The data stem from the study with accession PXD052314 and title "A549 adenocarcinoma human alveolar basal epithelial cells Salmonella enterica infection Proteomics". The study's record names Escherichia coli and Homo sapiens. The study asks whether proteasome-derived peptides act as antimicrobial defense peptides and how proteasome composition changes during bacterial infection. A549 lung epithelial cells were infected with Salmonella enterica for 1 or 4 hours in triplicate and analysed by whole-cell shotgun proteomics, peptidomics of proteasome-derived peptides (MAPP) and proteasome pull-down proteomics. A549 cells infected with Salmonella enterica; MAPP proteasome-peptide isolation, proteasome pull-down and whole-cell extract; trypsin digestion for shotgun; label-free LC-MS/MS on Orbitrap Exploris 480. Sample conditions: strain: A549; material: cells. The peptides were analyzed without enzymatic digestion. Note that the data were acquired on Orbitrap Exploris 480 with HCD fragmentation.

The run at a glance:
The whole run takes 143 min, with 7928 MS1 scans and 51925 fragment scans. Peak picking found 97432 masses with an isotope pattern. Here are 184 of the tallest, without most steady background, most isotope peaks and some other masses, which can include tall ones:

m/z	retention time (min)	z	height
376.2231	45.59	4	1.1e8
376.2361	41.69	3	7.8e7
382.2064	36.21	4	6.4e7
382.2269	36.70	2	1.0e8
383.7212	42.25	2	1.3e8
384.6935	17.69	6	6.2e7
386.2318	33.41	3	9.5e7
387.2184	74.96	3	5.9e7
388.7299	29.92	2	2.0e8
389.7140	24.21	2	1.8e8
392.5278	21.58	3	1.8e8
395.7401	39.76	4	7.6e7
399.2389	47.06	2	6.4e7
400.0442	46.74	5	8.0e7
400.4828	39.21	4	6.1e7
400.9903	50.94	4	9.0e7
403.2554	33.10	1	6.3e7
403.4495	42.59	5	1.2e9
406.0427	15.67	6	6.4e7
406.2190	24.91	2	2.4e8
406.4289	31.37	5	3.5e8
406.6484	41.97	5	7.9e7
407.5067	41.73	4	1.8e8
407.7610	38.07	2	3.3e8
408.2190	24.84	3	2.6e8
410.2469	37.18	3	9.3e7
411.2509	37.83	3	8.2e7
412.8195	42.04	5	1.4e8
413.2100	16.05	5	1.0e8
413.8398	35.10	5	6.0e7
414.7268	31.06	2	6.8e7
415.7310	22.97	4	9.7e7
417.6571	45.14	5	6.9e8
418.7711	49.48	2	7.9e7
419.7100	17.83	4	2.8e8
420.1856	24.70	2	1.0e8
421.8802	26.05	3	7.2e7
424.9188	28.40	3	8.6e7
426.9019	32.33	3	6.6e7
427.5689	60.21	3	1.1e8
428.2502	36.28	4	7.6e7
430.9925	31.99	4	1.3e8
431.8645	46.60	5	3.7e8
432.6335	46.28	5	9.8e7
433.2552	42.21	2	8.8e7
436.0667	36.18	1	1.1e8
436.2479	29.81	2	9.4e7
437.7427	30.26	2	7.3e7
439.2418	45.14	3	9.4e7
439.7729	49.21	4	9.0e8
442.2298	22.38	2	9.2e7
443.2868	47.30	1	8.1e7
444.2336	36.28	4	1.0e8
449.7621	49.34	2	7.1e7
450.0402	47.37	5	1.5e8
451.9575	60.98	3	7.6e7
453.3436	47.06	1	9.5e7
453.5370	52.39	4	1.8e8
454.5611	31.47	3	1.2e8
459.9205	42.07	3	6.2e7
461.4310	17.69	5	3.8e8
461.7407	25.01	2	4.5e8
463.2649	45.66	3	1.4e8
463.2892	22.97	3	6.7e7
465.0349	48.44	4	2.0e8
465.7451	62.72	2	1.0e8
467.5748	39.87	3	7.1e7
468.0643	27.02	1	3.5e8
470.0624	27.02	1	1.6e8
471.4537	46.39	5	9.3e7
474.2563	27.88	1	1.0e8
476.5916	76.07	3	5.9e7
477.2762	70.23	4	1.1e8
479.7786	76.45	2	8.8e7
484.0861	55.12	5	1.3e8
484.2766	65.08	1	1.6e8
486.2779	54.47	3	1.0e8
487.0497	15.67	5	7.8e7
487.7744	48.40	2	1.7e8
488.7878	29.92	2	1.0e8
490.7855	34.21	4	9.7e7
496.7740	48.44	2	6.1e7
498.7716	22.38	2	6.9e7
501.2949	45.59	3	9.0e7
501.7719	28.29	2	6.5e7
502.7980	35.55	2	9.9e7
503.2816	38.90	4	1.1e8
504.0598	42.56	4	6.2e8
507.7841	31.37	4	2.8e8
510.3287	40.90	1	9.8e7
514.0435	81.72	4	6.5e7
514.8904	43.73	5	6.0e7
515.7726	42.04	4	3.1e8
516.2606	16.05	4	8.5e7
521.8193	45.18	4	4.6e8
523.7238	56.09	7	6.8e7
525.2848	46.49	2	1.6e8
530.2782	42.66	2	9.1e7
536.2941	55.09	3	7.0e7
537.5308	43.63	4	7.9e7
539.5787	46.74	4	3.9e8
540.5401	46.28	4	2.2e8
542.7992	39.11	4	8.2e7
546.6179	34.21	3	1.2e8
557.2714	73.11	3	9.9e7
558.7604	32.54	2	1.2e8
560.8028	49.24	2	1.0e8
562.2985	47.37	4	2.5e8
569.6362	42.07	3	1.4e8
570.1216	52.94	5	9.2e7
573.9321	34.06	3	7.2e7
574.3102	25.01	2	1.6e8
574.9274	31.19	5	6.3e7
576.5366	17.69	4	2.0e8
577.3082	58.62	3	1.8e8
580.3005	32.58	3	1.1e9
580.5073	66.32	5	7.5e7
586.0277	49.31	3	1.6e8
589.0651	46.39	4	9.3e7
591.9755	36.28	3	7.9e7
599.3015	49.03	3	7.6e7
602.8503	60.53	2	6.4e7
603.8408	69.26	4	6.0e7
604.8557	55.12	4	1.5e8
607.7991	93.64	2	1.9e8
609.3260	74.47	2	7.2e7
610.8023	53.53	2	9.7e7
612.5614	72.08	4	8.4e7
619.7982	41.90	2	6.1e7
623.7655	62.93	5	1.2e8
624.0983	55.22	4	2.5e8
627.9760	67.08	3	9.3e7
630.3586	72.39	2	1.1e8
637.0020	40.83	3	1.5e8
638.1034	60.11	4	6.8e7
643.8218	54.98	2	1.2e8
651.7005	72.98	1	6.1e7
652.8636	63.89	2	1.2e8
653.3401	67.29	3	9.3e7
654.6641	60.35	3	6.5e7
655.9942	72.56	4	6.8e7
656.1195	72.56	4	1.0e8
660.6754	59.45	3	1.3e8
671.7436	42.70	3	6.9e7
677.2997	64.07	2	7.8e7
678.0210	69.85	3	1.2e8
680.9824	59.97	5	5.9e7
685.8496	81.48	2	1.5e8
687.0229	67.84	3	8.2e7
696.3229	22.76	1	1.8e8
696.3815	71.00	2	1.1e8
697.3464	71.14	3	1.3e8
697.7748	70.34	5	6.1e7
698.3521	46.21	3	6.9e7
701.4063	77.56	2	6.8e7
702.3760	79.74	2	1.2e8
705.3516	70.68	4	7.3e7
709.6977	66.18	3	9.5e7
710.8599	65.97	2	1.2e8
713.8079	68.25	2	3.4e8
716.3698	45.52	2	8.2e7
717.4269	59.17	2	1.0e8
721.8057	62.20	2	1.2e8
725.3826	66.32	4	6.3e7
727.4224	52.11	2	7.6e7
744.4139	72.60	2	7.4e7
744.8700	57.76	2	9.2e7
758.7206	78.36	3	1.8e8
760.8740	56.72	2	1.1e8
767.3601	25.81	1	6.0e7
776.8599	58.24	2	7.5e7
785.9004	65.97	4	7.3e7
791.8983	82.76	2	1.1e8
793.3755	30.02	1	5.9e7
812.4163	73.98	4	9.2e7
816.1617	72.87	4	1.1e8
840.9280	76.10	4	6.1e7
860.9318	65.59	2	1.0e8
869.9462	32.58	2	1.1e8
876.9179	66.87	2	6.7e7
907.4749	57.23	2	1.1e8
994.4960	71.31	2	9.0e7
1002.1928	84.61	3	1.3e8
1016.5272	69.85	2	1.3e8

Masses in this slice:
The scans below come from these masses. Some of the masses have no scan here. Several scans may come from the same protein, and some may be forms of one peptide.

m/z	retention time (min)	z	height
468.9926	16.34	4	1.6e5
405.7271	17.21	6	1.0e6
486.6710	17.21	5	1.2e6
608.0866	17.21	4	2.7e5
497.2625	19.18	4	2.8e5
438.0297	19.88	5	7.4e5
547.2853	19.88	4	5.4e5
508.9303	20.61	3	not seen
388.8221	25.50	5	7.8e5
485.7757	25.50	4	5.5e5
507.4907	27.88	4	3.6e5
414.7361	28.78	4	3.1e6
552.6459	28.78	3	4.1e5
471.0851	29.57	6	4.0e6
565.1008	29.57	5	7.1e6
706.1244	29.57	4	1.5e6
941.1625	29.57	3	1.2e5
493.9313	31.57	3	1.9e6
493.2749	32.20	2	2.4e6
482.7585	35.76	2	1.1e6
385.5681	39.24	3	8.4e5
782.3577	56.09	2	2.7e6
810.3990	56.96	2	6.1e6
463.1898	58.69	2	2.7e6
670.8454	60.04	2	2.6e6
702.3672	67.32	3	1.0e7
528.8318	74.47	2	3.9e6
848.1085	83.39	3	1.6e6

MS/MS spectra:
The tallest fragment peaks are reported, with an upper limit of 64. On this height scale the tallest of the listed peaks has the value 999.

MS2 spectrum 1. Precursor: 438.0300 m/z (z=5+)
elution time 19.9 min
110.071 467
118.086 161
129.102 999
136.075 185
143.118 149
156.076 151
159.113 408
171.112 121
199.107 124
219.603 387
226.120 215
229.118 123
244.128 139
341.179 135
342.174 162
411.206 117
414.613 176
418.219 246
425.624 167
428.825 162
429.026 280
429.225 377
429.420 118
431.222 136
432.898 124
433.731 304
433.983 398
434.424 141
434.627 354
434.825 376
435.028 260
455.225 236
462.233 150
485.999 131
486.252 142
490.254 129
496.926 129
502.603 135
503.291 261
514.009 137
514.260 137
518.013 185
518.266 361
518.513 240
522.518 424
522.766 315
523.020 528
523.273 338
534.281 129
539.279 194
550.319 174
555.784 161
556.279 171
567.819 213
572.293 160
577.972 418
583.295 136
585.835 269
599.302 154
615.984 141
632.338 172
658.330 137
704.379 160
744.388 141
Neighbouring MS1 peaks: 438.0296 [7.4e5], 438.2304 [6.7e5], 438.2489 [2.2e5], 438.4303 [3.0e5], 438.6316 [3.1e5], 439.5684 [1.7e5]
Assignments:
| m/z | ion |
|---|---|
| 118.086 | y(1) |
| 219.603 | b(4)-NH3^2+ |
| 229.118 | y(2)-NH3 |
| 341.179 | b(3) |
| 434.424 | prec-H2O^5+ |
| 434.627 | prec-NH3^5+ |
| 434.825 | prec-NH3^5+ iso1 |
| 435.028 | prec-NH3^5+ iso2 |
| 455.225 | b(4) |
| 462.233 | b(8)^2+ |
| 502.603 | y(12)^3+ |
| 503.291 | y(8)^2+ |
| 567.819 | y(9)^2+ |
| 577.972 | y(14)^3+ |
| 615.984 | y(15)^3+ |
| 632.338 | y(10)^2+ |
| 744.388 | y(12)-H2O^2+ |
Best hit: PDKNPENKEEAERKFKQV
Reliability: very likely, 90%
Source protein: DnaJ homolog subfamily B member 6 (DNAJB6, O75190)

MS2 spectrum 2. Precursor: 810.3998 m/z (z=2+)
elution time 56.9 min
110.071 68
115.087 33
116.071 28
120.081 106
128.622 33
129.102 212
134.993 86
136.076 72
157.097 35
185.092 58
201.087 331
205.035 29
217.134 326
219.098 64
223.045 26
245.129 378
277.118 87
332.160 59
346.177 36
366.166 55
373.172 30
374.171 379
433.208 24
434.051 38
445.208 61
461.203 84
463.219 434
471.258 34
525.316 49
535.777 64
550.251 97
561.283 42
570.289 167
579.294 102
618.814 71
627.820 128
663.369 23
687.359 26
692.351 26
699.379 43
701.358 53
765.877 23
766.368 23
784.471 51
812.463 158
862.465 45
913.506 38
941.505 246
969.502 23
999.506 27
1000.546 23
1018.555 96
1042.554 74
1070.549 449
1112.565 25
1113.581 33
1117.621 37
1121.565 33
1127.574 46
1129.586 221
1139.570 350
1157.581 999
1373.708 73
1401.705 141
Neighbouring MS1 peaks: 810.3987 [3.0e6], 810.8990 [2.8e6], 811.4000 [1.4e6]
Assignments:
| m/z | ion |
|---|---|
| 120.081 | Imm-F |
| 157.097 | int. SP-CO |
| 185.092 | int. SP |
| 201.087 | y(2)-H2O |
| 217.134 | int. PF-CO |
| 219.098 | y(2) |
| 245.129 | int. PF |
| 277.118 | int. FE |
| 332.160 | int. SPF |
| 366.166 | y(3) |
| 374.171 | int. PFE |
| 445.208 | y(4)-H2O |
| 461.203 | int. ESPF |
| 463.219 | y(4) |
| 471.258 | b(9)^2+ |
| 525.316 | b(5) |
| 535.777 | b(10)^2+ |
| 550.251 | y(5) |
| 570.289 | b(11)-H2O^2+ |
| 579.294 | b(11)^2+ |
| 618.814 | b(12)-H2O^2+ |
| 627.820 | b(12)^2+ |
| 692.351 | b(13)-H2O^2+ |
| 699.379 | b(7) |
| 701.358 | b(13)^2+ |
| 765.877 | b(14)^2+ |
| 784.471 | a(8) |
| 812.463 | b(8) |
| 913.506 | a(9) |
| 941.505 | b(9) |
| 1042.554 | a(10) |
| 1070.549 | b(10) |
| 1129.586 | a(11) |
| 1139.570 | b(11)-H2O |
| 1157.581 | b(11) |
| 1373.708 | a(13) |
| 1401.705 | b(13) |
Best hit: TGPLRSSLEESPFEA
Reliability: near certain, 99%
Source protein: Magnesium-dependent phosphatase 1 (MDP1, Q86V88)

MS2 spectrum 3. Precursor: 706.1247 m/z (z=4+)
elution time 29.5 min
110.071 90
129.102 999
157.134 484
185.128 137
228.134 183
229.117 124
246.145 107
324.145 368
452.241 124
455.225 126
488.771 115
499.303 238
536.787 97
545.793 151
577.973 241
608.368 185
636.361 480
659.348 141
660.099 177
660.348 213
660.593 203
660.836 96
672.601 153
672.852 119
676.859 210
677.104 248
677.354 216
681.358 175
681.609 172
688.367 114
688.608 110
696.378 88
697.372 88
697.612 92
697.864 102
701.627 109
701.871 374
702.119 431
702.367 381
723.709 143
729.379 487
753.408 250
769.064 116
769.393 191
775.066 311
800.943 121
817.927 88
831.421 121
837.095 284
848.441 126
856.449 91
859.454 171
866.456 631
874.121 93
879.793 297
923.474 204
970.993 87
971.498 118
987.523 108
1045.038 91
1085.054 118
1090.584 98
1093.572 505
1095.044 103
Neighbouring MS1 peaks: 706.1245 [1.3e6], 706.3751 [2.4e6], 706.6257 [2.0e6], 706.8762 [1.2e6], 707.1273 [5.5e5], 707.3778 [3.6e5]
Assignments:
| m/z | ion |
|---|---|
| 110.071 | Imm-H |
| 157.134 | a(2) |
| 185.128 | b(2) |
| 228.134 | y(2)-H2O |
| 229.117 | y(2)-NH3 |
| 246.145 | y(2) |
| 324.145 | int. WH |
| 452.241 | int. KWH |
| 455.225 | int. PDKN |
| 488.771 | b(8)^2+ |
| 499.303 | b(4) |
| 536.787 | b(9)-H2O^2+ |
| 545.793 | b(9)^2+ |
| 577.973 | y(14)^3+ |
| 608.368 | a(5) |
| 636.361 | b(5) |
| 688.367 | y(22)^4+ |
| 696.378 | y(11)^2+ |
| 701.627 | prec-H2O^4+ |
| 701.871 | prec-NH3^4+ |
| 702.119 | prec-NH3^4+ iso1 |
| 702.367 | prec-NH3^4+ iso2 |
| 729.379 | y(18)^3+ |
| 753.408 | y(12)^2+ |
| 775.066 | y(19)^3+ |
| 817.927 | y(13)^2+ |
| 831.421 | b(7)-NH3 |
| 837.095 | y(20)^3+ |
| 848.441 | b(7) |
| 859.454 | b(21)^3+ |
| 866.456 | y(14)^2+ |
| 879.793 | y(21)^3+ |
| 923.474 | y(15)^2+ |
| 987.523 | y(16)^2+ |
| 1045.038 | y(17)^2+ |
| 1085.054 | y(18)-NH3^2+ |
| 1090.584 | b(9) |
| 1093.572 | y(18)^2+ |
Best hit: ALKWHPDKNPENKEEAERKFKQV
Reliability: near certain, 99%
Source protein: DnaJ homolog subfamily B member 6 (DNAJB6, O75190)

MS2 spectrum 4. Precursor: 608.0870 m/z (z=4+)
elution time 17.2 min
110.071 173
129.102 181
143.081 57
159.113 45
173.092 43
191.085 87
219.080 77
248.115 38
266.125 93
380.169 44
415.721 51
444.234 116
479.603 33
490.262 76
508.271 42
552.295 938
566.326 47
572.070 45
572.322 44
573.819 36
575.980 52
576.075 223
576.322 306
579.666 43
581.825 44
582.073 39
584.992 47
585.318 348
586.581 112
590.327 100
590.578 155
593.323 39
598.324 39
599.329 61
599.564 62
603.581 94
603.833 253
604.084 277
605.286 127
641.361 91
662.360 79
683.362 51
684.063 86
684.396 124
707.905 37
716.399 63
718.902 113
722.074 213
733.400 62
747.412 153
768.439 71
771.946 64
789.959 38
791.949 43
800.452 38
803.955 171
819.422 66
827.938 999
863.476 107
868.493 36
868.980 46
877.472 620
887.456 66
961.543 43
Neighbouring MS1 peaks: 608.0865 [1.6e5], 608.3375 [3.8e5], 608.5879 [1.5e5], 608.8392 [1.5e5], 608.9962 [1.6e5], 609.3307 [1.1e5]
Assignments:
| m/z | ion |
|---|---|
| 110.071 | Imm-H |
| 248.115 | b(3)-H2O |
| 266.125 | b(3) |
| 380.169 | b(4) |
| 415.721 | y(7)^2+ |
| 444.234 | y(8)^2+ |
| 490.262 | y(4) |
| 508.271 | b(5) |
| 566.326 | b(15)^3+ |
| 573.819 | b(10)-H2O^2+ |
| 576.075 | y(19)^4+ |
| 576.322 | y(19)^4+ iso1 |
| 590.327 | y(20)^4+ |
| 590.578 | y(20)^4+ iso1 |
| 603.581 | prec-H2O^4+ |
| 603.833 | prec-NH3^4+ |
| 604.084 | prec-NH3^4+ iso1 |
| 605.286 | y(5) |
| 641.361 | y(16)^3+ |
| 684.063 | y(17)^3+ |
| 684.396 | y(17)^3+ iso1 |
| 707.905 | b(12)^2+ |
| 722.074 | y(18)^3+ |
| 771.946 | b(13)^2+ |
| 791.949 | b(14)-NH3^2+ |
| 800.452 | b(14)^2+ |
| 868.493 | y(15)^2+ |
| 887.456 | y(8) |
| 961.543 | y(16)^2+ |
Best hit: AGHNKWSKVRHIKGPKDVERS
Reliability: near certain, 99%
Source protein: Translational activator of cytochrome c oxidase 1 (TACO1, Q9BSH4)

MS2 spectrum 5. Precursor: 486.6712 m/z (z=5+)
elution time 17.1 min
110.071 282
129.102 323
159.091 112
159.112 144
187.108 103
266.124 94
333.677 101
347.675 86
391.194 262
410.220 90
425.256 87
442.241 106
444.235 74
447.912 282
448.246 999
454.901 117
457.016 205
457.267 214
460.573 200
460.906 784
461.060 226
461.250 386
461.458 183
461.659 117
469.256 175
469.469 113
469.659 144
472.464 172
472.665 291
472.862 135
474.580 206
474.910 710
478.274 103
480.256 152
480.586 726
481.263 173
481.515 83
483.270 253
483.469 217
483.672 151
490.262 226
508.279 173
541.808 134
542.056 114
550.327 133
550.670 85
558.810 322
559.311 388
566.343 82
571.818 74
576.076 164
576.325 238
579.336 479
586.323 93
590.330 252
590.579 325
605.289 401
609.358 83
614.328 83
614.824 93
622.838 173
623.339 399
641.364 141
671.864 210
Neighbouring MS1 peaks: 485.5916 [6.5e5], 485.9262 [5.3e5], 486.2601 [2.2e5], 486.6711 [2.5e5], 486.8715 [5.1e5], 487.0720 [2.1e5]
Same neutral mass as scan 4, at another charge and at about the same time. Shared peaks include that scan's b(3), y(4), y(5), y(8)^2+ and y(16)^3+.
Assignments:
| m/z | ion |
|---|---|
| 110.071 | Imm-H |
| 159.091 | Imm-W |
| 266.124 | b(3) |
| 347.675 | b(6)^2+ |
| 391.194 | y(3) |
| 444.235 | y(8)^2+ |
| 461.060 | y(19)^5+ |
| 472.464 | y(20)^5+ |
| 472.665 | y(20)^5+ iso1 |
| 472.862 | y(20)^5+ iso2 |
| 483.270 | prec-NH3^5+ |
| 483.469 | prec-NH3^5+ iso1 |
| 483.672 | prec-NH3^5+ iso2 |
| 490.262 | y(4) |
| 508.279 | y(9)^2+ |
| 550.327 | y(14)^3+ |
| 579.336 | y(15)^3+ |
| 605.289 | y(5) |
| 641.364 | y(16)^3+ |
Best hit: AGHNKWSKVRHIKGPKDVERS
Reliability: very likely, 90%
Source protein: Translational activator of cytochrome c oxidase 1 (TACO1, Q9BSH4)

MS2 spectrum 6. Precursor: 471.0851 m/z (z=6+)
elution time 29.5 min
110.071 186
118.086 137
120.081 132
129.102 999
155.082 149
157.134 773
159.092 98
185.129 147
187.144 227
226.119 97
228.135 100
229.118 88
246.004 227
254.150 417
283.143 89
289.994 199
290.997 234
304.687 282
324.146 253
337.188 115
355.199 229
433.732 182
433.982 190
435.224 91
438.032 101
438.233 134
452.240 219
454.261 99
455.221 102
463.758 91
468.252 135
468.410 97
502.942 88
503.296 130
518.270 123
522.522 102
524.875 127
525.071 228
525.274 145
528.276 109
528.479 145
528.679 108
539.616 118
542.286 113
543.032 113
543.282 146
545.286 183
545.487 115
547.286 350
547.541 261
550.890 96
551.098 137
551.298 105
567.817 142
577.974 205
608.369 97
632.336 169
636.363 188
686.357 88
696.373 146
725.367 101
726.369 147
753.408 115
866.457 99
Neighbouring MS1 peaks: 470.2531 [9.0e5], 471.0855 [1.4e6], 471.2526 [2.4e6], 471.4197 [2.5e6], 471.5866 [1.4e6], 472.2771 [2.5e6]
Same neutral mass as scan 3, in a different charge state and at about the same time. The peaks in common include scan 3's b(2), b(5), y(12)^2+, y(14)^2+ and y(14)^3+.
Assignments:
| m/z | ion |
|---|---|
| 110.071 | Imm-H |
| 118.086 | y(1) |
| 120.081 | Imm-F |
| 157.134 | a(2) |
| 159.092 | Imm-W |
| 185.129 | b(2) |
| 228.135 | y(2)-H2O |
| 229.118 | y(2)-NH3 |
| 452.240 | int. KWH |
| 468.252 | prec-NH3^6+ |
| 503.296 | y(8)^2+ |
| 567.817 | y(9)^2+ |
| 577.974 | y(14)^3+ |
| 608.369 | a(5) |
| 632.336 | y(10)^2+ |
| 636.363 | b(5) |
| 753.408 | y(12)^2+ |
| 866.457 | y(14)^2+ |
Best hit: ALKWHPDKNPENKEEAERKFKQV
Reliability: very likely, 90%
Source protein: DnaJ homolog subfamily B member 6 (DNAJB6, O75190)

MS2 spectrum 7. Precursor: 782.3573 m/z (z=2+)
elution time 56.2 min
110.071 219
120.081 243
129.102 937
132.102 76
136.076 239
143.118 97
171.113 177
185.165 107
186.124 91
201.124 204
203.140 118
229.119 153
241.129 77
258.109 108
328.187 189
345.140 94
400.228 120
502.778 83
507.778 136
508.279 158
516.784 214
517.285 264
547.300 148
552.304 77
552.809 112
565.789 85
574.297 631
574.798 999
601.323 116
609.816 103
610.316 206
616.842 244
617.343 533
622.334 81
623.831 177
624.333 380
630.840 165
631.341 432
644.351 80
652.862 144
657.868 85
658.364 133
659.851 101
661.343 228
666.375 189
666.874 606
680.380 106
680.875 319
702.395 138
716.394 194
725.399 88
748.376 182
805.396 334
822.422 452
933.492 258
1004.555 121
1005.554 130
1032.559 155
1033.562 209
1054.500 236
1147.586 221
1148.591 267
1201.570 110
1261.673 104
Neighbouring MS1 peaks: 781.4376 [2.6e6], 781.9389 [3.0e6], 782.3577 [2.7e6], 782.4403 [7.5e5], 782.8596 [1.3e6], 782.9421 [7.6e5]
Assignments:
| m/z | ion |
|---|---|
| 120.081 | Imm-F |
| 132.102 | y(1) |
| 201.124 | y(2)-H2O |
| 258.109 | b(3)-H2O |
| 345.140 | b(4)-H2O |
| 1054.500 | y(11) |
| 1201.570 | y(12) |
Best hit: SSTSFGGSGMGNFKSI
Reliability: toss-up, 60%
Source protein: DnaJ homolog subfamily B member 6 (DNAJB6, O75190), if the peptide is right
Likely also present: TRAAFNSGKVDIVAI/2 at m/z 781.44, with y(2) 203.140, b(4) 400.228, b(5) 547.300, b(6) 661.343, b(7) 748.376, b(8) 805.396, b(9) 933.492, b(10) 1032.559, b(11) 1147.586

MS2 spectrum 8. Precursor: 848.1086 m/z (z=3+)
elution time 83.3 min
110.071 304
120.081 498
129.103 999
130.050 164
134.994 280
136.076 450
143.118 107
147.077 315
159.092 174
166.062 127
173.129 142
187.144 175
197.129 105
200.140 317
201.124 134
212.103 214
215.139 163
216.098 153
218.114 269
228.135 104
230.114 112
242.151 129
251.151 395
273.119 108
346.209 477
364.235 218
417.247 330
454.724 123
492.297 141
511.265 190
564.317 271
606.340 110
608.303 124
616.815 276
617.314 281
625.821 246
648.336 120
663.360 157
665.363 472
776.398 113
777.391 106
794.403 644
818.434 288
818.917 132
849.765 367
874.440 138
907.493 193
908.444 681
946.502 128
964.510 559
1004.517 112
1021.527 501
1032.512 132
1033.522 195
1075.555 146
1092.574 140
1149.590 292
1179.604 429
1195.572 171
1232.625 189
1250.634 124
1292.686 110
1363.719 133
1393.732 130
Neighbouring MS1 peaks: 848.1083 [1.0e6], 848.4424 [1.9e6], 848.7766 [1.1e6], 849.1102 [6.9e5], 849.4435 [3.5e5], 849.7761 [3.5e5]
Assignments:
| m/z | ion |
|---|---|
| 110.071 | Imm-H |
| 120.081 | Imm-F |
| 130.050 | y(1)-NH3 |
| 147.077 | y(1) |
| 173.129 | int. LS-CO |
| 187.144 | int. TL-CO |
| 197.129 | int. TL-H2O |
| 200.140 | int. AK |
| 201.124 | int. LS |
| 212.103 | int. QT-H2O |
| 215.139 | int. TL |
| 216.098 | int. SQ |
| 218.114 | y(2) |
| 228.135 | int. NL |
| 230.114 | int. QT |
| 242.151 | int. IQ |
| 251.151 | b(2) |
| 273.119 | int. SQG |
| 346.209 | y(3) |
| 364.235 | b(3) |
| 417.247 | y(4) |
| 454.724 | b(8)^2+ |
| 492.297 | b(4) |
| 511.265 | b(9)^2+ |
| 564.317 | y(5) |
| 606.340 | b(5) |
| 616.815 | b(11)-H2O^2+ |
| 617.314 | b(11)-NH3^2+ |
| 625.821 | b(11)^2+ |
| 648.336 | y(6)-NH3 |
| 663.360 | b(6) |
| 665.363 | y(6) |
| 776.398 | b(7)-H2O |
| 794.403 | b(7) |
| 907.493 | y(8) |
| 908.444 | b(8) |
| 946.502 | y(9)-H2O |
| 964.510 | y(9) |
| 1021.527 | b(9) |
| 1075.555 | y(10)-NH3 |
| 1092.574 | y(10) |
| 1149.590 | b(10) |
| 1179.604 | y(11) |
| 1232.625 | b(11)-H2O |
| 1250.634 | b(11) |
| 1292.686 | y(12) |
| 1363.719 | b(12) |
| 1393.732 | y(13) |
Best hit: IHIQNGMNLQTLSQGLETFAKAQ
Reliability: near certain, 99%
Source protein: Magnesium-dependent phosphatase 1 (MDP1, Q86V88)

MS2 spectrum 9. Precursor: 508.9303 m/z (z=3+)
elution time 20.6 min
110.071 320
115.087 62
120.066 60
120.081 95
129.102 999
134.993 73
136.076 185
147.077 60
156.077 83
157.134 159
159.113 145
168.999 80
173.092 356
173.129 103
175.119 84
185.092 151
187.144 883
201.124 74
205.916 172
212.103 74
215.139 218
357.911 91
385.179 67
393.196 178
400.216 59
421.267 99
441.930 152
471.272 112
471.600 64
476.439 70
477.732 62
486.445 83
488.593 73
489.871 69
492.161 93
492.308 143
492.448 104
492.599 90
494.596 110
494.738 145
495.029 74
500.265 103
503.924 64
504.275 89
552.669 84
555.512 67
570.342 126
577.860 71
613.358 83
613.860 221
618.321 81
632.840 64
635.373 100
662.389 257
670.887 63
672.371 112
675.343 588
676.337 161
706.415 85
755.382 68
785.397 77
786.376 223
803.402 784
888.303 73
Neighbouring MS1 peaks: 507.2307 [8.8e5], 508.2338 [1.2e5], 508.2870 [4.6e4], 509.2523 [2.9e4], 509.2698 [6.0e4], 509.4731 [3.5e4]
Assignments: no ion series assigned
Best hit: no reliable match

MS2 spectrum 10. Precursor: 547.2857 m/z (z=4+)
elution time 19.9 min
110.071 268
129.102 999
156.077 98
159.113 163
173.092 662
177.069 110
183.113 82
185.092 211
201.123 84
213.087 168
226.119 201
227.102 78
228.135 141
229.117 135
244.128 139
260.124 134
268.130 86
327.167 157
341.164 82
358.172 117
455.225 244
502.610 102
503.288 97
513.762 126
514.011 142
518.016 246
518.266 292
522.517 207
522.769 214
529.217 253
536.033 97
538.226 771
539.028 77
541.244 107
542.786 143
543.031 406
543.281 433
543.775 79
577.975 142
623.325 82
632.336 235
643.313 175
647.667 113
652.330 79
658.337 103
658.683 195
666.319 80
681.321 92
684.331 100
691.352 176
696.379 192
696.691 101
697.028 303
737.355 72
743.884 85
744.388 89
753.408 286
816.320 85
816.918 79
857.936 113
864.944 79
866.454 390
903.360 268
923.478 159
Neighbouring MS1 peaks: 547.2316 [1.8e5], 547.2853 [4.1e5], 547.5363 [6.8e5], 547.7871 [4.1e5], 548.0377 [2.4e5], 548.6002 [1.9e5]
Same neutral mass as scan 1, in a different charge state and at about the same time. Shared peaks include scan 1's b(4), y(10)^2+, y(12)^3+ and y(14)^3+.
Assignments:
| m/z | ion |
|---|---|
| 185.092 | a(2) |
| 213.087 | b(2) |
| 228.135 | y(2)-H2O |
| 229.117 | y(2)-NH3 |
| 268.130 | b(5)-NH3^2+ |
| 341.164 | b(6)^2+ |
| 358.172 | int. DKN |
| 455.225 | b(4) |
| 502.610 | y(12)^3+ |
| 542.786 | prec-H2O^4+ |
| 543.031 | prec-NH3^4+ |
| 543.281 | prec-NH3^4+ iso1 |
| 577.975 | y(14)^3+ |
| 632.336 | y(10)^2+ |
| 647.667 | b(16)^3+ |
| 658.683 | y(16)^3+ |
| 681.321 | b(6) |
| 697.028 | y(17)^3+ |
| 753.408 | y(12)^2+ |
| 857.936 | y(14)-NH3^2+ |
| 866.454 | y(14)^2+ |
| 923.478 | y(15)^2+ |
Best hit: PDKNPENKEEAERKFKQV
Reliability: near certain, 99%
Source protein: DnaJ homolog subfamily B member 6 (DNAJB6, O75190)

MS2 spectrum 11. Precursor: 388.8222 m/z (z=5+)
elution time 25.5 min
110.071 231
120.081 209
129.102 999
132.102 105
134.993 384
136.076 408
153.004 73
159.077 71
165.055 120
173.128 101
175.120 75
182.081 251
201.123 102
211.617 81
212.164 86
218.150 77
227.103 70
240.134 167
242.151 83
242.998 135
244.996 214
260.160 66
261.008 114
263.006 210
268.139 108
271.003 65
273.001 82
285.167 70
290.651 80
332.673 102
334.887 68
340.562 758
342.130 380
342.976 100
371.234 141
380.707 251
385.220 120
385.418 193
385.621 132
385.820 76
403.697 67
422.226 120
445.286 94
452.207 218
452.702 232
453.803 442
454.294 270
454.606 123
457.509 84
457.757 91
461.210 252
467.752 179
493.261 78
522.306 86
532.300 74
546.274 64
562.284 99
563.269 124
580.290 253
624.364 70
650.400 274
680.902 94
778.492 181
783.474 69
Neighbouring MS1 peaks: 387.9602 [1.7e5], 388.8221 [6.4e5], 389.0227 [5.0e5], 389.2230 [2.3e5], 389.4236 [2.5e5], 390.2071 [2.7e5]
Assignments:
| m/z | ion |
|---|---|
| 110.071 | Imm-H |
| 132.102 | y(1) |
| 136.076 | Imm-Y |
| 159.077 | int. AS |
| 211.617 | b(3)^2+ |
| 227.103 | int. PE |
| 268.139 | b(2)-NH3 |
| 285.167 | b(2) |
| 290.651 | b(5)^2+ |
| 340.562 | y(8)^3+ |
| 342.130 | int. PED |
| 385.220 | prec-H2O^5+ |
| 385.418 | prec-NH3^5+ |
| 385.621 | prec-NH3^5+ iso1 |
| 385.820 | prec-NH3^5+ iso2 |
| 403.697 | b(7)^2+ |
| 422.226 | b(3) |
| 445.286 | y(7)-NH3^2+ |
| 452.207 | b(8)-H2O^2+ |
| 452.702 | b(8)-NH3^2+ |
| 453.803 | y(7)^2+ |
| 461.210 | b(8)^2+ |
| 493.261 | b(4) |
| 562.284 | b(5)-H2O |
| 563.269 | b(5)-NH3 |
| 580.290 | b(5) |
| 650.400 | y(5) |
| 680.902 | y(11)^2+ |
| 778.492 | y(6) |
Best hit: QRHASPEDIKKAYRKL
Reliability: near certain, 99%
Source protein: DnaJ homolog subfamily B member 6 (DNAJB6, O75190)

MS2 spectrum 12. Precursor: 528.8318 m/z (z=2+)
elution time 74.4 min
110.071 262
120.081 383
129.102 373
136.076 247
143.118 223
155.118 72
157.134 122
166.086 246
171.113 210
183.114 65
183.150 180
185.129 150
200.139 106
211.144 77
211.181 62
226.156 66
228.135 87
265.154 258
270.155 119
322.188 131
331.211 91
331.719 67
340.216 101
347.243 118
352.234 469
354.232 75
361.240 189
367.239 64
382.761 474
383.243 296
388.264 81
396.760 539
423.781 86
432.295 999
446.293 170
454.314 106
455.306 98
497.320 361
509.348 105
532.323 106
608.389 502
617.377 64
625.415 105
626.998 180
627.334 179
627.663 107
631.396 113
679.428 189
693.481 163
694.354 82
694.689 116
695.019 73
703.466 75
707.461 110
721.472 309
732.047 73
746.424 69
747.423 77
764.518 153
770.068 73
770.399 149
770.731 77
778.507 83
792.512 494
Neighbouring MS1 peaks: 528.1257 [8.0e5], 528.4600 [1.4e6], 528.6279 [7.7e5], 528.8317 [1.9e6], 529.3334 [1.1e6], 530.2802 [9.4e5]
Assignments:
| m/z | ion |
|---|---|
| 120.081 | Imm-F |
| 166.086 | y(1) |
| 265.154 | y(2) |
| 270.155 | b(2) |
| 352.234 | b(6)-H2O^2+ |
| 361.240 | b(6)^2+ |
| 383.243 | b(3) |
| 396.760 | b(7)^2+ |
| 446.293 | b(8)^2+ |
| 509.348 | int. PKLAV |
| 608.389 | b(5) |
| 693.481 | a(6) |
| 703.466 | b(6)-H2O |
| 721.472 | b(6) |
| 764.518 | a(7) |
| 792.512 | b(7) |
Best hit: [+42.0106]-ARLPKLAVF
Reliability: near certain, 99%
Source protein: Magnesium-dependent phosphatase 1 (MDP1, Q86V88)

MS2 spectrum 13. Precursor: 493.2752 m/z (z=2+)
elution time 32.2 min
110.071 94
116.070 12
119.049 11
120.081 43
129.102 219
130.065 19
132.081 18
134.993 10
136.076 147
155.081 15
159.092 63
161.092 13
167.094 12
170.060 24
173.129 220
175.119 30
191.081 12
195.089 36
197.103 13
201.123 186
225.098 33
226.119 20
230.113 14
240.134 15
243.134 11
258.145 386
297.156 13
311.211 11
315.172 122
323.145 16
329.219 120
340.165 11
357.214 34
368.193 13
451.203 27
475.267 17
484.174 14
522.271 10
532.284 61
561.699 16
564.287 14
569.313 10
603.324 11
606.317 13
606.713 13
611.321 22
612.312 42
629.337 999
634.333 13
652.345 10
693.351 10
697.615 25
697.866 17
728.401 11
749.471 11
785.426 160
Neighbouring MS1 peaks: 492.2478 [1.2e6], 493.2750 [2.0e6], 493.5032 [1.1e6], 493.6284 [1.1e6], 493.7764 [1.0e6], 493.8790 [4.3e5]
Assignments:
| m/z | ion |
|---|---|
| 155.081 | int. PG |
| 173.129 | a(2) |
| 175.119 | y(1) |
| 201.123 | b(2) |
| 226.119 | int. PGA |
| 230.113 | int. AAS |
| 240.134 | b(3)-H2O |
| 258.145 | b(3) |
| 297.156 | int. PGAA |
| 315.172 | y(7)^2+ |
| 329.219 | a(4) |
| 357.214 | b(4) |
| 368.193 | int. PGAAA |
| 475.267 | y(5) |
| 532.284 | y(6) |
| 611.321 | y(7)-H2O |
| 612.312 | y(7)-NH3 |
| 629.337 | y(7) |
| 728.401 | y(8) |
| 785.426 | y(9) |
Best hit: SLGVPGAAASR
Reliability: near certain, 99%
Source protein: Magnesium-dependent phosphatase 1 (MDP1, Q86V88)

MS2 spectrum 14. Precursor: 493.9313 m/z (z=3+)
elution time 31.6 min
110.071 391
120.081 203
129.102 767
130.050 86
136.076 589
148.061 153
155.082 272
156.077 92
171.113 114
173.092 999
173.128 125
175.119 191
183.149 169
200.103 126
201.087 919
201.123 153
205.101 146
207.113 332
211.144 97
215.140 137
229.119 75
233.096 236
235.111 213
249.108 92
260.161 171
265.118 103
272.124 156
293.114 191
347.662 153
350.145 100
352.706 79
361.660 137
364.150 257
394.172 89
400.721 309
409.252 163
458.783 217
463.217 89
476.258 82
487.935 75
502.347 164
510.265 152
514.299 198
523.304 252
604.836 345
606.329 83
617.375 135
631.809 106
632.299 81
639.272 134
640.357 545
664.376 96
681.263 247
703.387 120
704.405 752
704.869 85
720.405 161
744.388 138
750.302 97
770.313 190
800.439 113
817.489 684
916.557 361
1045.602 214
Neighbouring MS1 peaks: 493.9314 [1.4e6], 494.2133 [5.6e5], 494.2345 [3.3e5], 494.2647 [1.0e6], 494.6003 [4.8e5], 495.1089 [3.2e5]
Assignments:
| m/z | ion |
|---|---|
| 136.076 | Imm-Y |
| 173.092 | a(2) |
| 173.128 | int. LS-CO |
| 175.119 | y(1) |
| 201.087 | b(2) |
| 201.123 | int. LS |
| 229.119 | int. EV |
| 265.118 | int. YE-CO |
| 272.124 | b(3) |
| 293.114 | int. YE |
| 352.706 | y(6)^2+ |
| 364.150 | int. EAY |
| 409.252 | y(7)^2+ |
| 458.783 | y(8)^2+ |
| 463.217 | int. AYEV |
| 502.347 | y(4) |
| 514.299 | y(9)-H2O^2+ |
| 523.304 | y(9)^2+ |
| 604.836 | y(10)^2+ |
| 617.375 | y(5) |
| 640.357 | y(11)^2+ |
| 704.405 | y(6) |
| 704.869 | y(12)^2+ |
| 817.489 | y(7) |
| 916.557 | y(8) |
| 1045.602 | y(9) |
Best hit: AEAYEVLSDAKKR
Reliability: near certain, 99%
Source protein: DnaJ homolog subfamily B member 6 (DNAJB6, O75190) (or a close relative)

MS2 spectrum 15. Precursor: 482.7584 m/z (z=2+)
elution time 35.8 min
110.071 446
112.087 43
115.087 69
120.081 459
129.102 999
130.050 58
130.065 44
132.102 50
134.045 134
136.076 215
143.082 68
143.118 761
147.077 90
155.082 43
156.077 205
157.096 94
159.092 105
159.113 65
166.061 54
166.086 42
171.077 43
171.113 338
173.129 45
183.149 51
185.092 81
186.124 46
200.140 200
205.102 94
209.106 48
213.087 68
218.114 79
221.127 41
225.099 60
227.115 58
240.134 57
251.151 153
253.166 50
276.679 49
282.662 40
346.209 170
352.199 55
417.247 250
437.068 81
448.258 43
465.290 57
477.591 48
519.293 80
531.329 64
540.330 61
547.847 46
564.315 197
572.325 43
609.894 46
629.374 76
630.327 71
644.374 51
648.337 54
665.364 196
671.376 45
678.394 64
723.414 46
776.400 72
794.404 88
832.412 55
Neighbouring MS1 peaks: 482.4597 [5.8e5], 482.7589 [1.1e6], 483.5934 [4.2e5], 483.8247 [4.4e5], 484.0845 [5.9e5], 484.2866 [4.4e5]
Against scan 8, the neutral mass is about 1577.80 Da lighter. Recurring here: that scan's y(1), y(2), y(3), y(4), y(5) and y(6).
Assignments:
| m/z | ion |
|---|---|
| 120.081 | Imm-F |
| 130.050 | y(1)-NH3 |
| 143.118 | a(2) |
| 147.077 | y(1) |
| 171.113 | b(2) |
| 218.114 | y(2) |
| 282.662 | y(5)^2+ |
| 346.209 | y(3) |
| 417.247 | y(4) |
| 448.258 | int. TFAK |
| 564.315 | y(5) |
| 648.337 | y(6)-NH3 |
| 665.364 | y(6) |
| 776.400 | y(7)-H2O |
| 794.404 | y(7) |
Best hit: GLETFAKAQ
Reliability: near certain, 99%
Source protein: Magnesium-dependent phosphatase 1 (MDP1, Q86V88)

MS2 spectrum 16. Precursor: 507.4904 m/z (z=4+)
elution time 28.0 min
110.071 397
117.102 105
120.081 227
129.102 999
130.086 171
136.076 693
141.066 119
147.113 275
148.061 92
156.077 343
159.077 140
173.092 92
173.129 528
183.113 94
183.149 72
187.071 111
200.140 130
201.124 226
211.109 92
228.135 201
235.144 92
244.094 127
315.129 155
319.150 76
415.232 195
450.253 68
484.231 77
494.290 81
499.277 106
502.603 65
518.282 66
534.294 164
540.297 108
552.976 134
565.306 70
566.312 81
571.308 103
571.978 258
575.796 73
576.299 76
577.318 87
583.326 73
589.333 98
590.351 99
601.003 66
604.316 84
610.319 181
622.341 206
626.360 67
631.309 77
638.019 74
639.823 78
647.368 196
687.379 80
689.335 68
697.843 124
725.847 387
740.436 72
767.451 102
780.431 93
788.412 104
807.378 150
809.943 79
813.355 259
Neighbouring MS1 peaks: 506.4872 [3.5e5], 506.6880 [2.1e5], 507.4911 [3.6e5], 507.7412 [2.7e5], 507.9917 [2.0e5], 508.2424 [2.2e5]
Assignments:
| m/z | ion |
|---|---|
| 110.071 | Imm-H |
| 136.076 | Imm-Y |
| 156.077 | y(1) |
| 159.077 | a(2) |
| 187.071 | b(2) |
| 315.129 | b(3) |
| 484.231 | y(12)^3+ |
| 518.282 | y(8)^2+ |
| 575.796 | y(9)^2+ |
| 576.299 | y(9)^2+ iso1 |
| 631.309 | y(10)-NH3^2+ |
| 639.823 | y(10)^2+ |
| 725.847 | y(12)^2+ |
| 767.451 | y(6) |
| 807.378 | y(13)^2+ |
Best hit: ADQVYGDQDMHEVVRKH
Reliability: near certain, 99%
Source protein: OTU domain-containing protein 5 (OTUD5, Q96G74)

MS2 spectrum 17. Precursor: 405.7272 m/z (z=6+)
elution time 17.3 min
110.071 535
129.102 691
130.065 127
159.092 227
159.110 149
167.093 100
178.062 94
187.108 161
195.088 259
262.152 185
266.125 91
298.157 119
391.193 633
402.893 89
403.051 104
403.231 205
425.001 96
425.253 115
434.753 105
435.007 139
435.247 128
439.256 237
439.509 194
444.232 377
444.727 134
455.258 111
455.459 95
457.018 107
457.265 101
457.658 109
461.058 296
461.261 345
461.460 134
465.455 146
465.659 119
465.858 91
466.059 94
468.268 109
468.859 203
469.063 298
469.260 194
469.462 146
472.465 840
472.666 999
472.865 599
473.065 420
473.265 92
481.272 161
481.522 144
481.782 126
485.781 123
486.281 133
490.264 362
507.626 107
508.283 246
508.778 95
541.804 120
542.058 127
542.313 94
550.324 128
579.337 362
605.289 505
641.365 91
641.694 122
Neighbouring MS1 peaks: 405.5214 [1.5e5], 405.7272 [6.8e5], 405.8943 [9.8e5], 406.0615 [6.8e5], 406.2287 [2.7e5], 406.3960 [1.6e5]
Same neutral mass as scan 5, in a different charge state and at about the same time. Recurring here: scan 5's y(3), y(4), y(5), y(8)^2+, y(9)^2+, y(14)^3+, y(15)^3+ and y(16)^3+.
Assignments:
| m/z | ion |
|---|---|
| 110.071 | Imm-H |
| 159.092 | Imm-W |
| 262.152 | y(2) |
| 266.125 | b(3) |
| 391.193 | y(3) |
| 402.893 | prec-NH3^6+ |
| 444.232 | y(8)^2+ |
| 490.264 | y(4) |
| 507.626 | y(13)^3+ |
| 508.283 | y(9)^2+ |
| 550.324 | y(14)^3+ |
| 579.337 | y(15)^3+ |
| 605.289 | y(5) |
| 641.365 | y(16)^3+ |
Best hit: AGHNKWSKVRHIKGPKDVERS
Reliability: near certain, 99%
Source protein: Translational activator of cytochrome c oxidase 1 (TACO1, Q9BSH4)

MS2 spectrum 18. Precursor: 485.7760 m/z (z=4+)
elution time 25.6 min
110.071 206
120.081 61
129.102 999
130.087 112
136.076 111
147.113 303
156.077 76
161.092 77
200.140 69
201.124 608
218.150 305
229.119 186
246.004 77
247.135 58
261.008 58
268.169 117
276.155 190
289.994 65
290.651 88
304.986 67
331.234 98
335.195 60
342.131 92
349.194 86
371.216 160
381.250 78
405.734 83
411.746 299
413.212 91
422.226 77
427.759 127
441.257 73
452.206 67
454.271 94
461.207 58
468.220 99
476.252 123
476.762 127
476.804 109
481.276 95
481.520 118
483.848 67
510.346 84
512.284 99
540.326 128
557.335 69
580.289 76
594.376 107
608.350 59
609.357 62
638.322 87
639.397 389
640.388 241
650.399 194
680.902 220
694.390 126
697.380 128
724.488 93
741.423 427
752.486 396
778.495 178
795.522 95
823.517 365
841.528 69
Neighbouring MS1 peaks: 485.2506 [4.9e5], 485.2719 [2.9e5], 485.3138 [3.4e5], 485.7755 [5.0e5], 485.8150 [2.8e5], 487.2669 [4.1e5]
Same neutral mass as scan 11, in a different charge state and at about the same time. The peaks in common include scan 11's b(3), b(5), b(5)^2+, y(5), y(6) and y(11)^2+.
Assignments:
| m/z | ion |
|---|---|
| 110.071 | Imm-H |
| 136.076 | Imm-Y |
| 200.140 | y(3)-NH3^2+ |
| 247.135 | b(4)^2+ |
| 290.651 | b(5)^2+ |
| 422.226 | b(3) |
| 452.206 | b(8)-H2O^2+ |
| 454.271 | y(11)^3+ |
| 481.276 | prec-H2O^4+ |
| 481.520 | prec-NH3^4+ |
| 510.346 | y(8)^2+ |
| 580.289 | b(5) |
| 650.399 | y(5) |
| 680.902 | y(11)^2+ |
| 778.495 | y(6) |
Best hit: QRHASPEDIKKAYRKL
Reliability: very likely, 90%
Source protein: DnaJ homolog subfamily B member 6 (DNAJB6, O75190)
Likely also present: QRGVVVLAK/2 at m/z 485.31, with y(1) 147.113, y(2) 218.150, y(3) 331.234, b(4) 441.257, b(5) 540.326, b(6) 639.397, b(8) 823.517

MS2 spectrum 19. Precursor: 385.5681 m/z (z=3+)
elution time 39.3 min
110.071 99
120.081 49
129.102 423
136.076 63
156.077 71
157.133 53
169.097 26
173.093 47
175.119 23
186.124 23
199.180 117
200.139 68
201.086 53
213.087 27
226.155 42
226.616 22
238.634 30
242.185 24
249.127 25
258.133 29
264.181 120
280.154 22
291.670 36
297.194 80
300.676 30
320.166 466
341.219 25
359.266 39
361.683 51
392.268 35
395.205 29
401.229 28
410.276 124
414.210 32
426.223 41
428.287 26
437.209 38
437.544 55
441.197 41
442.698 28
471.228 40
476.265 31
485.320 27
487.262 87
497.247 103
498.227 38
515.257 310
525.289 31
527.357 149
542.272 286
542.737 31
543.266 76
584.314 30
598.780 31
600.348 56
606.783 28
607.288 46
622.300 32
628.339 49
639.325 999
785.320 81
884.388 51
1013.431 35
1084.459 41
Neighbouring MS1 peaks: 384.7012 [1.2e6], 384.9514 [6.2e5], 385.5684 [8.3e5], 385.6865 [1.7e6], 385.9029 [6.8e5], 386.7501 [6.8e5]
Assignments:
| m/z | ion |
|---|---|
| 129.102 | b(2)^2+ |
| 242.185 | y(2)-H2O |
| 410.276 | y(4)-H2O |
| 428.287 | y(4) |
Best hit: KKAGSPGTPAKL
Reliability: long shot, 25%
Competing matches: ATRAVEVLPKA (long shot, 20%)
Source protein: Protein myomaker (MYMK, A6NI61), if the peptide is right

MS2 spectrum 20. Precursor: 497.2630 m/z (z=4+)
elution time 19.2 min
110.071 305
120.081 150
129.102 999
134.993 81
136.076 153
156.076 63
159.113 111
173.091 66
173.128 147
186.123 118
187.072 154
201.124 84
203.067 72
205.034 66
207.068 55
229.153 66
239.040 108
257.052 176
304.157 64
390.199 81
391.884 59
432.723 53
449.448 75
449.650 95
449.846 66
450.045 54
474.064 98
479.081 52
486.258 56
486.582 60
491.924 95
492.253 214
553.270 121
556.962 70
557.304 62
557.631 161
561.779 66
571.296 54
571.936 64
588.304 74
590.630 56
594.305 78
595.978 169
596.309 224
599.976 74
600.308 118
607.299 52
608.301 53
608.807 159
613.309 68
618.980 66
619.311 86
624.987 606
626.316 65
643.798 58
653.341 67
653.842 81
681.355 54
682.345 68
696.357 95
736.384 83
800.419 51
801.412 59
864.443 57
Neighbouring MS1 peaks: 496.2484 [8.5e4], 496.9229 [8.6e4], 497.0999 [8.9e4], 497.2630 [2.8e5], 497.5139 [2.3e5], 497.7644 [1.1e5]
Assignments:
| m/z | ion |
|---|---|
| 136.076 | Imm-Y |
| 173.128 | a(2) |
| 187.072 | y(2)-H2O |
| 201.124 | b(2) |
| 390.199 | y(4) |
| 553.270 | y(5) |
| 557.631 | y(14)^3+ |
| 595.978 | y(15)^3+ |
| 596.309 | y(15)^3+ iso1 |
| 624.987 | y(16)^3+ |
| 653.341 | b(11)^2+ |
| 653.842 | b(11)^2+ iso1 |
| 681.355 | y(6) |
| 736.384 | y(12)^2+ |
| 800.419 | y(13)^2+ |
Best hit: LSDAKKRDIYDKYGKEG
Reliability: near certain, 98%
Source protein: DnaJ homolog subfamily B member 6 (DNAJB6, O75190)

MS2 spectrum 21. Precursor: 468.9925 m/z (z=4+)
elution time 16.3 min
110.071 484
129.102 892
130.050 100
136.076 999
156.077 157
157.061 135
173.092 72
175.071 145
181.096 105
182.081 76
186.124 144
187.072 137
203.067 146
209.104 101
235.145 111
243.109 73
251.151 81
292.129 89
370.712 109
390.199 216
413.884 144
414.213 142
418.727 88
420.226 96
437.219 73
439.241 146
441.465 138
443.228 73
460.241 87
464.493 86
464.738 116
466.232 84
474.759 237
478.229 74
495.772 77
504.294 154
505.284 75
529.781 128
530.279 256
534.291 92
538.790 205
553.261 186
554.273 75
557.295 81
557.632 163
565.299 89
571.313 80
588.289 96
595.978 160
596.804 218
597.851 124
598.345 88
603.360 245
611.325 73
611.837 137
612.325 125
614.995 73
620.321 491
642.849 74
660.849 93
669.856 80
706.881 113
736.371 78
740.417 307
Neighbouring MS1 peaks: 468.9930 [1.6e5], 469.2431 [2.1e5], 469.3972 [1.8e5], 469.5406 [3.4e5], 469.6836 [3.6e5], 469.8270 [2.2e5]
Relative to scan 20, the neutral mass is about 113.08 Da lighter. The peaks in common include that scan's y(4), y(5), y(12)^2+, y(14)^3+ and y(15)^3+. Moved by the same mass, divided by the ion's charge: that scan's b(11)^2+ to 596.804 (b(10)^2+ here).
Assignments:
| m/z | ion |
|---|---|
| 136.076 | Imm-Y |
| 175.071 | a(2) |
| 187.072 | y(2)-H2O |
| 203.067 | b(2) |
| 390.199 | y(4) |
| 464.493 | prec-H2O^4+ |
| 464.738 | prec-NH3^4+ |
| 478.229 | int. YGKE |
| 530.279 | b(9)-H2O^2+ |
| 553.261 | y(5) |
| 557.632 | y(14)^3+ |
| 588.289 | b(10)-NH3^2+ |
| 595.978 | y(15)^3+ |
| 596.804 | b(10)^2+ |
| 660.849 | b(11)^2+ |
| 736.371 | y(12)^2+ |
Best hit: SDAKKRDIYDKYGKEG
Reliability: very likely, 90%
Source protein: DnaJ homolog subfamily B member 6 (DNAJB6, O75190)

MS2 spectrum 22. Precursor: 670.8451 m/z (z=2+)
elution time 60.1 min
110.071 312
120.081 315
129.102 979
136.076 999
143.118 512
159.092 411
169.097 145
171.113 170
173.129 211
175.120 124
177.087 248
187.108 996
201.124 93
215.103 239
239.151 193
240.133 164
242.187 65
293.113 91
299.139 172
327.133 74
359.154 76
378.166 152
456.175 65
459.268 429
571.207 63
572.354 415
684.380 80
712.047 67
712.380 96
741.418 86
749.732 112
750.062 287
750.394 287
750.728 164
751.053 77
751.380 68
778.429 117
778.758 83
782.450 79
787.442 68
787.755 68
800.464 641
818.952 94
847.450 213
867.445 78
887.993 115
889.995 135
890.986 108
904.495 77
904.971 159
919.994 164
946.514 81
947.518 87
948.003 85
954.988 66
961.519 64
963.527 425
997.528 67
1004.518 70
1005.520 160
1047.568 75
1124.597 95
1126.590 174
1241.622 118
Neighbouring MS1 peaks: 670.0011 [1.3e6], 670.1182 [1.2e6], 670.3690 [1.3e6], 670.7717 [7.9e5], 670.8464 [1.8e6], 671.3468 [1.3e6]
Assignments:
| m/z | ion |
|---|---|
| 136.076 | Imm-Y |
| 175.120 | y(1) |
| 187.108 | a(2) |
| 215.103 | b(2) |
| 378.166 | b(3) |
| 456.175 | int. YYE |
| 459.268 | y(4) |
| 571.207 | int. DYYE |
| 572.354 | y(5) |
| 782.450 | y(7)-H2O |
| 800.464 | y(7) |
| 963.527 | y(8) |
| 1126.590 | y(9) |
| 1241.622 | y(10) |
Best hit: VDYYEVLGVQR
Reliability: near certain, 99%
Source protein: DnaJ homolog subfamily B member 6 (DNAJB6, O75190)

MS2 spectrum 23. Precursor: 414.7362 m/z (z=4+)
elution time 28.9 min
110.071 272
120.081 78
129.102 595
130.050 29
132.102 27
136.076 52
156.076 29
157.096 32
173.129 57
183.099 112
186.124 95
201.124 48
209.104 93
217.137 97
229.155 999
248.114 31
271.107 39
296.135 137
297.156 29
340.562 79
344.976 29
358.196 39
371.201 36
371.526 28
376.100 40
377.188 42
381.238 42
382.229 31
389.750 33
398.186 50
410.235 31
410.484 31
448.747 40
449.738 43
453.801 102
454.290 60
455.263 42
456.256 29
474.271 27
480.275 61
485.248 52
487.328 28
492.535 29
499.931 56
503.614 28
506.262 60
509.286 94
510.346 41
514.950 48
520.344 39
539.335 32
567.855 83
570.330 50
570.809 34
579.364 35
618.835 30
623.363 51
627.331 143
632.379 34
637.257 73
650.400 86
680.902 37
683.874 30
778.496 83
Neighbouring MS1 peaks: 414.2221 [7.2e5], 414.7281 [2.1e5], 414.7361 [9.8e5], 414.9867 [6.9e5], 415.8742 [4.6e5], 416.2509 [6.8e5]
Relative to scan 11, the neutral mass is about 284.16 Da lighter. Shared peaks include that scan's y(1), y(5), y(6), y(7)^2+, y(8)^3+ and y(11)^2+. Shifted by that mass: that scan's b(4) to 209.104 (b(2) here), b(5) to 296.135 (b(3) here).
Assignments:
| m/z | ion |
|---|---|
| 110.071 | Imm-H |
| 132.102 | y(1) |
| 136.076 | Imm-Y |
| 209.104 | b(2) |
| 296.135 | b(3) |
| 340.562 | y(8)^3+ |
| 381.238 | y(6)-NH3^2+ |
| 389.750 | y(6)^2+ |
| 410.235 | prec-H2O^4+ |
| 410.484 | prec-NH3^4+ |
| 453.801 | y(7)^2+ |
| 510.346 | y(8)^2+ |
| 567.855 | y(9)^2+ |
| 579.364 | y(4) |
| 623.363 | y(10)-H2O^2+ |
| 632.379 | y(10)^2+ |
| 637.257 | b(6) |
| 650.400 | y(5) |
| 680.902 | y(11)^2+ |
| 778.496 | y(6) |
Best hit: HASPEDIKKAYRKL
Reliability: near certain, 99%
Source protein: DnaJ homolog subfamily B member 6 (DNAJB6, O75190)

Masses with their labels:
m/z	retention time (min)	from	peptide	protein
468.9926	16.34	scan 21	SDAKKRDIYDKYGKEG	DNAJB6
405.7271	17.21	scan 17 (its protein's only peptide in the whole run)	AGHNKWSKVRHIKGPKDVERS	TACO1 (rests on one peptide)
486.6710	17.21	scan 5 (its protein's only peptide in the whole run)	AGHNKWSKVRHIKGPKDVERS	TACO1 (rests on one peptide)
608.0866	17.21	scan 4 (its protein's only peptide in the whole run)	AGHNKWSKVRHIKGPKDVERS	TACO1 (rests on one peptide)
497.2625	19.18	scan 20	LSDAKKRDIYDKYGKEG	DNAJB6
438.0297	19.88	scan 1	PDKNPENKEEAERKFKQV	DNAJB6
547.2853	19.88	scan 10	PDKNPENKEEAERKFKQV	DNAJB6
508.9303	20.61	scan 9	unlabelled	-
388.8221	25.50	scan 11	QRHASPEDIKKAYRKL	DNAJB6
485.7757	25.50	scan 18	QRHASPEDIKKAYRKL	DNAJB6
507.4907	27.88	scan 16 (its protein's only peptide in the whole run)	ADQVYGDQDMHEVVRKH	OTUD5 (rests on one peptide)
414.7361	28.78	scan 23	HASPEDIKKAYRKL	DNAJB6
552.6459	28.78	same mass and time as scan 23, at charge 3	HASPEDIKKAYRKL	DNAJB6
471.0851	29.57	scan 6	ALKWHPDKNPENKEEAERKFKQV	DNAJB6
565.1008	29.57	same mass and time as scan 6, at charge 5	ALKWHPDKNPENKEEAERKFKQV	DNAJB6
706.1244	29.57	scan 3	ALKWHPDKNPENKEEAERKFKQV	DNAJB6
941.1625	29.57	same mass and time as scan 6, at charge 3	ALKWHPDKNPENKEEAERKFKQV	DNAJB6
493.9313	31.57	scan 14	AEAYEVLSDAKKR	DNAJB6 (or a close relative)
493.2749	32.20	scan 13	SLGVPGAAASR	MDP1
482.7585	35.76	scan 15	GLETFAKAQ	MDP1
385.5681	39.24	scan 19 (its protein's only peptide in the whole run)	KKAGSPGTPAKL (only a guess)	MYMK, if the peptide is right (rests on one peptide)
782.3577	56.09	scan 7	SSTSFGGSGMGNFKSI (uncertain)	DNAJB6, if the peptide is right
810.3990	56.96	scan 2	TGPLRSSLEESPFEA	MDP1
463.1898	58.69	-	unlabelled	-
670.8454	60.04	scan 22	VDYYEVLGVQR	DNAJB6
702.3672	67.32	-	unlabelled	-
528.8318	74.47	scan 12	[+42.0106]-ARLPKLAVF	MDP1
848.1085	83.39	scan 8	IHIQNGMNLQTLSQGLETFAKAQ	MDP1

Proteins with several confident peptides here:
- Scans 1, 3, 6, 10, 11, 14, 18, 20, 21, 22 and 23: 8 peptides of DnaJ homolog subfamily B member 6 (DNAJB6, O75190). These scans cover residues 2-72 of its 326 residues. 1 of the peptides could also come from a close relative. Scan 7 may belong here too.
- Scans 2, 8, 12, 13 and 15: 5 peptides of Magnesium-dependent phosphatase 1 (MDP1, Q86V88). These scans cover residues 2-10, 60-70 and 139-176 of its 176 residues.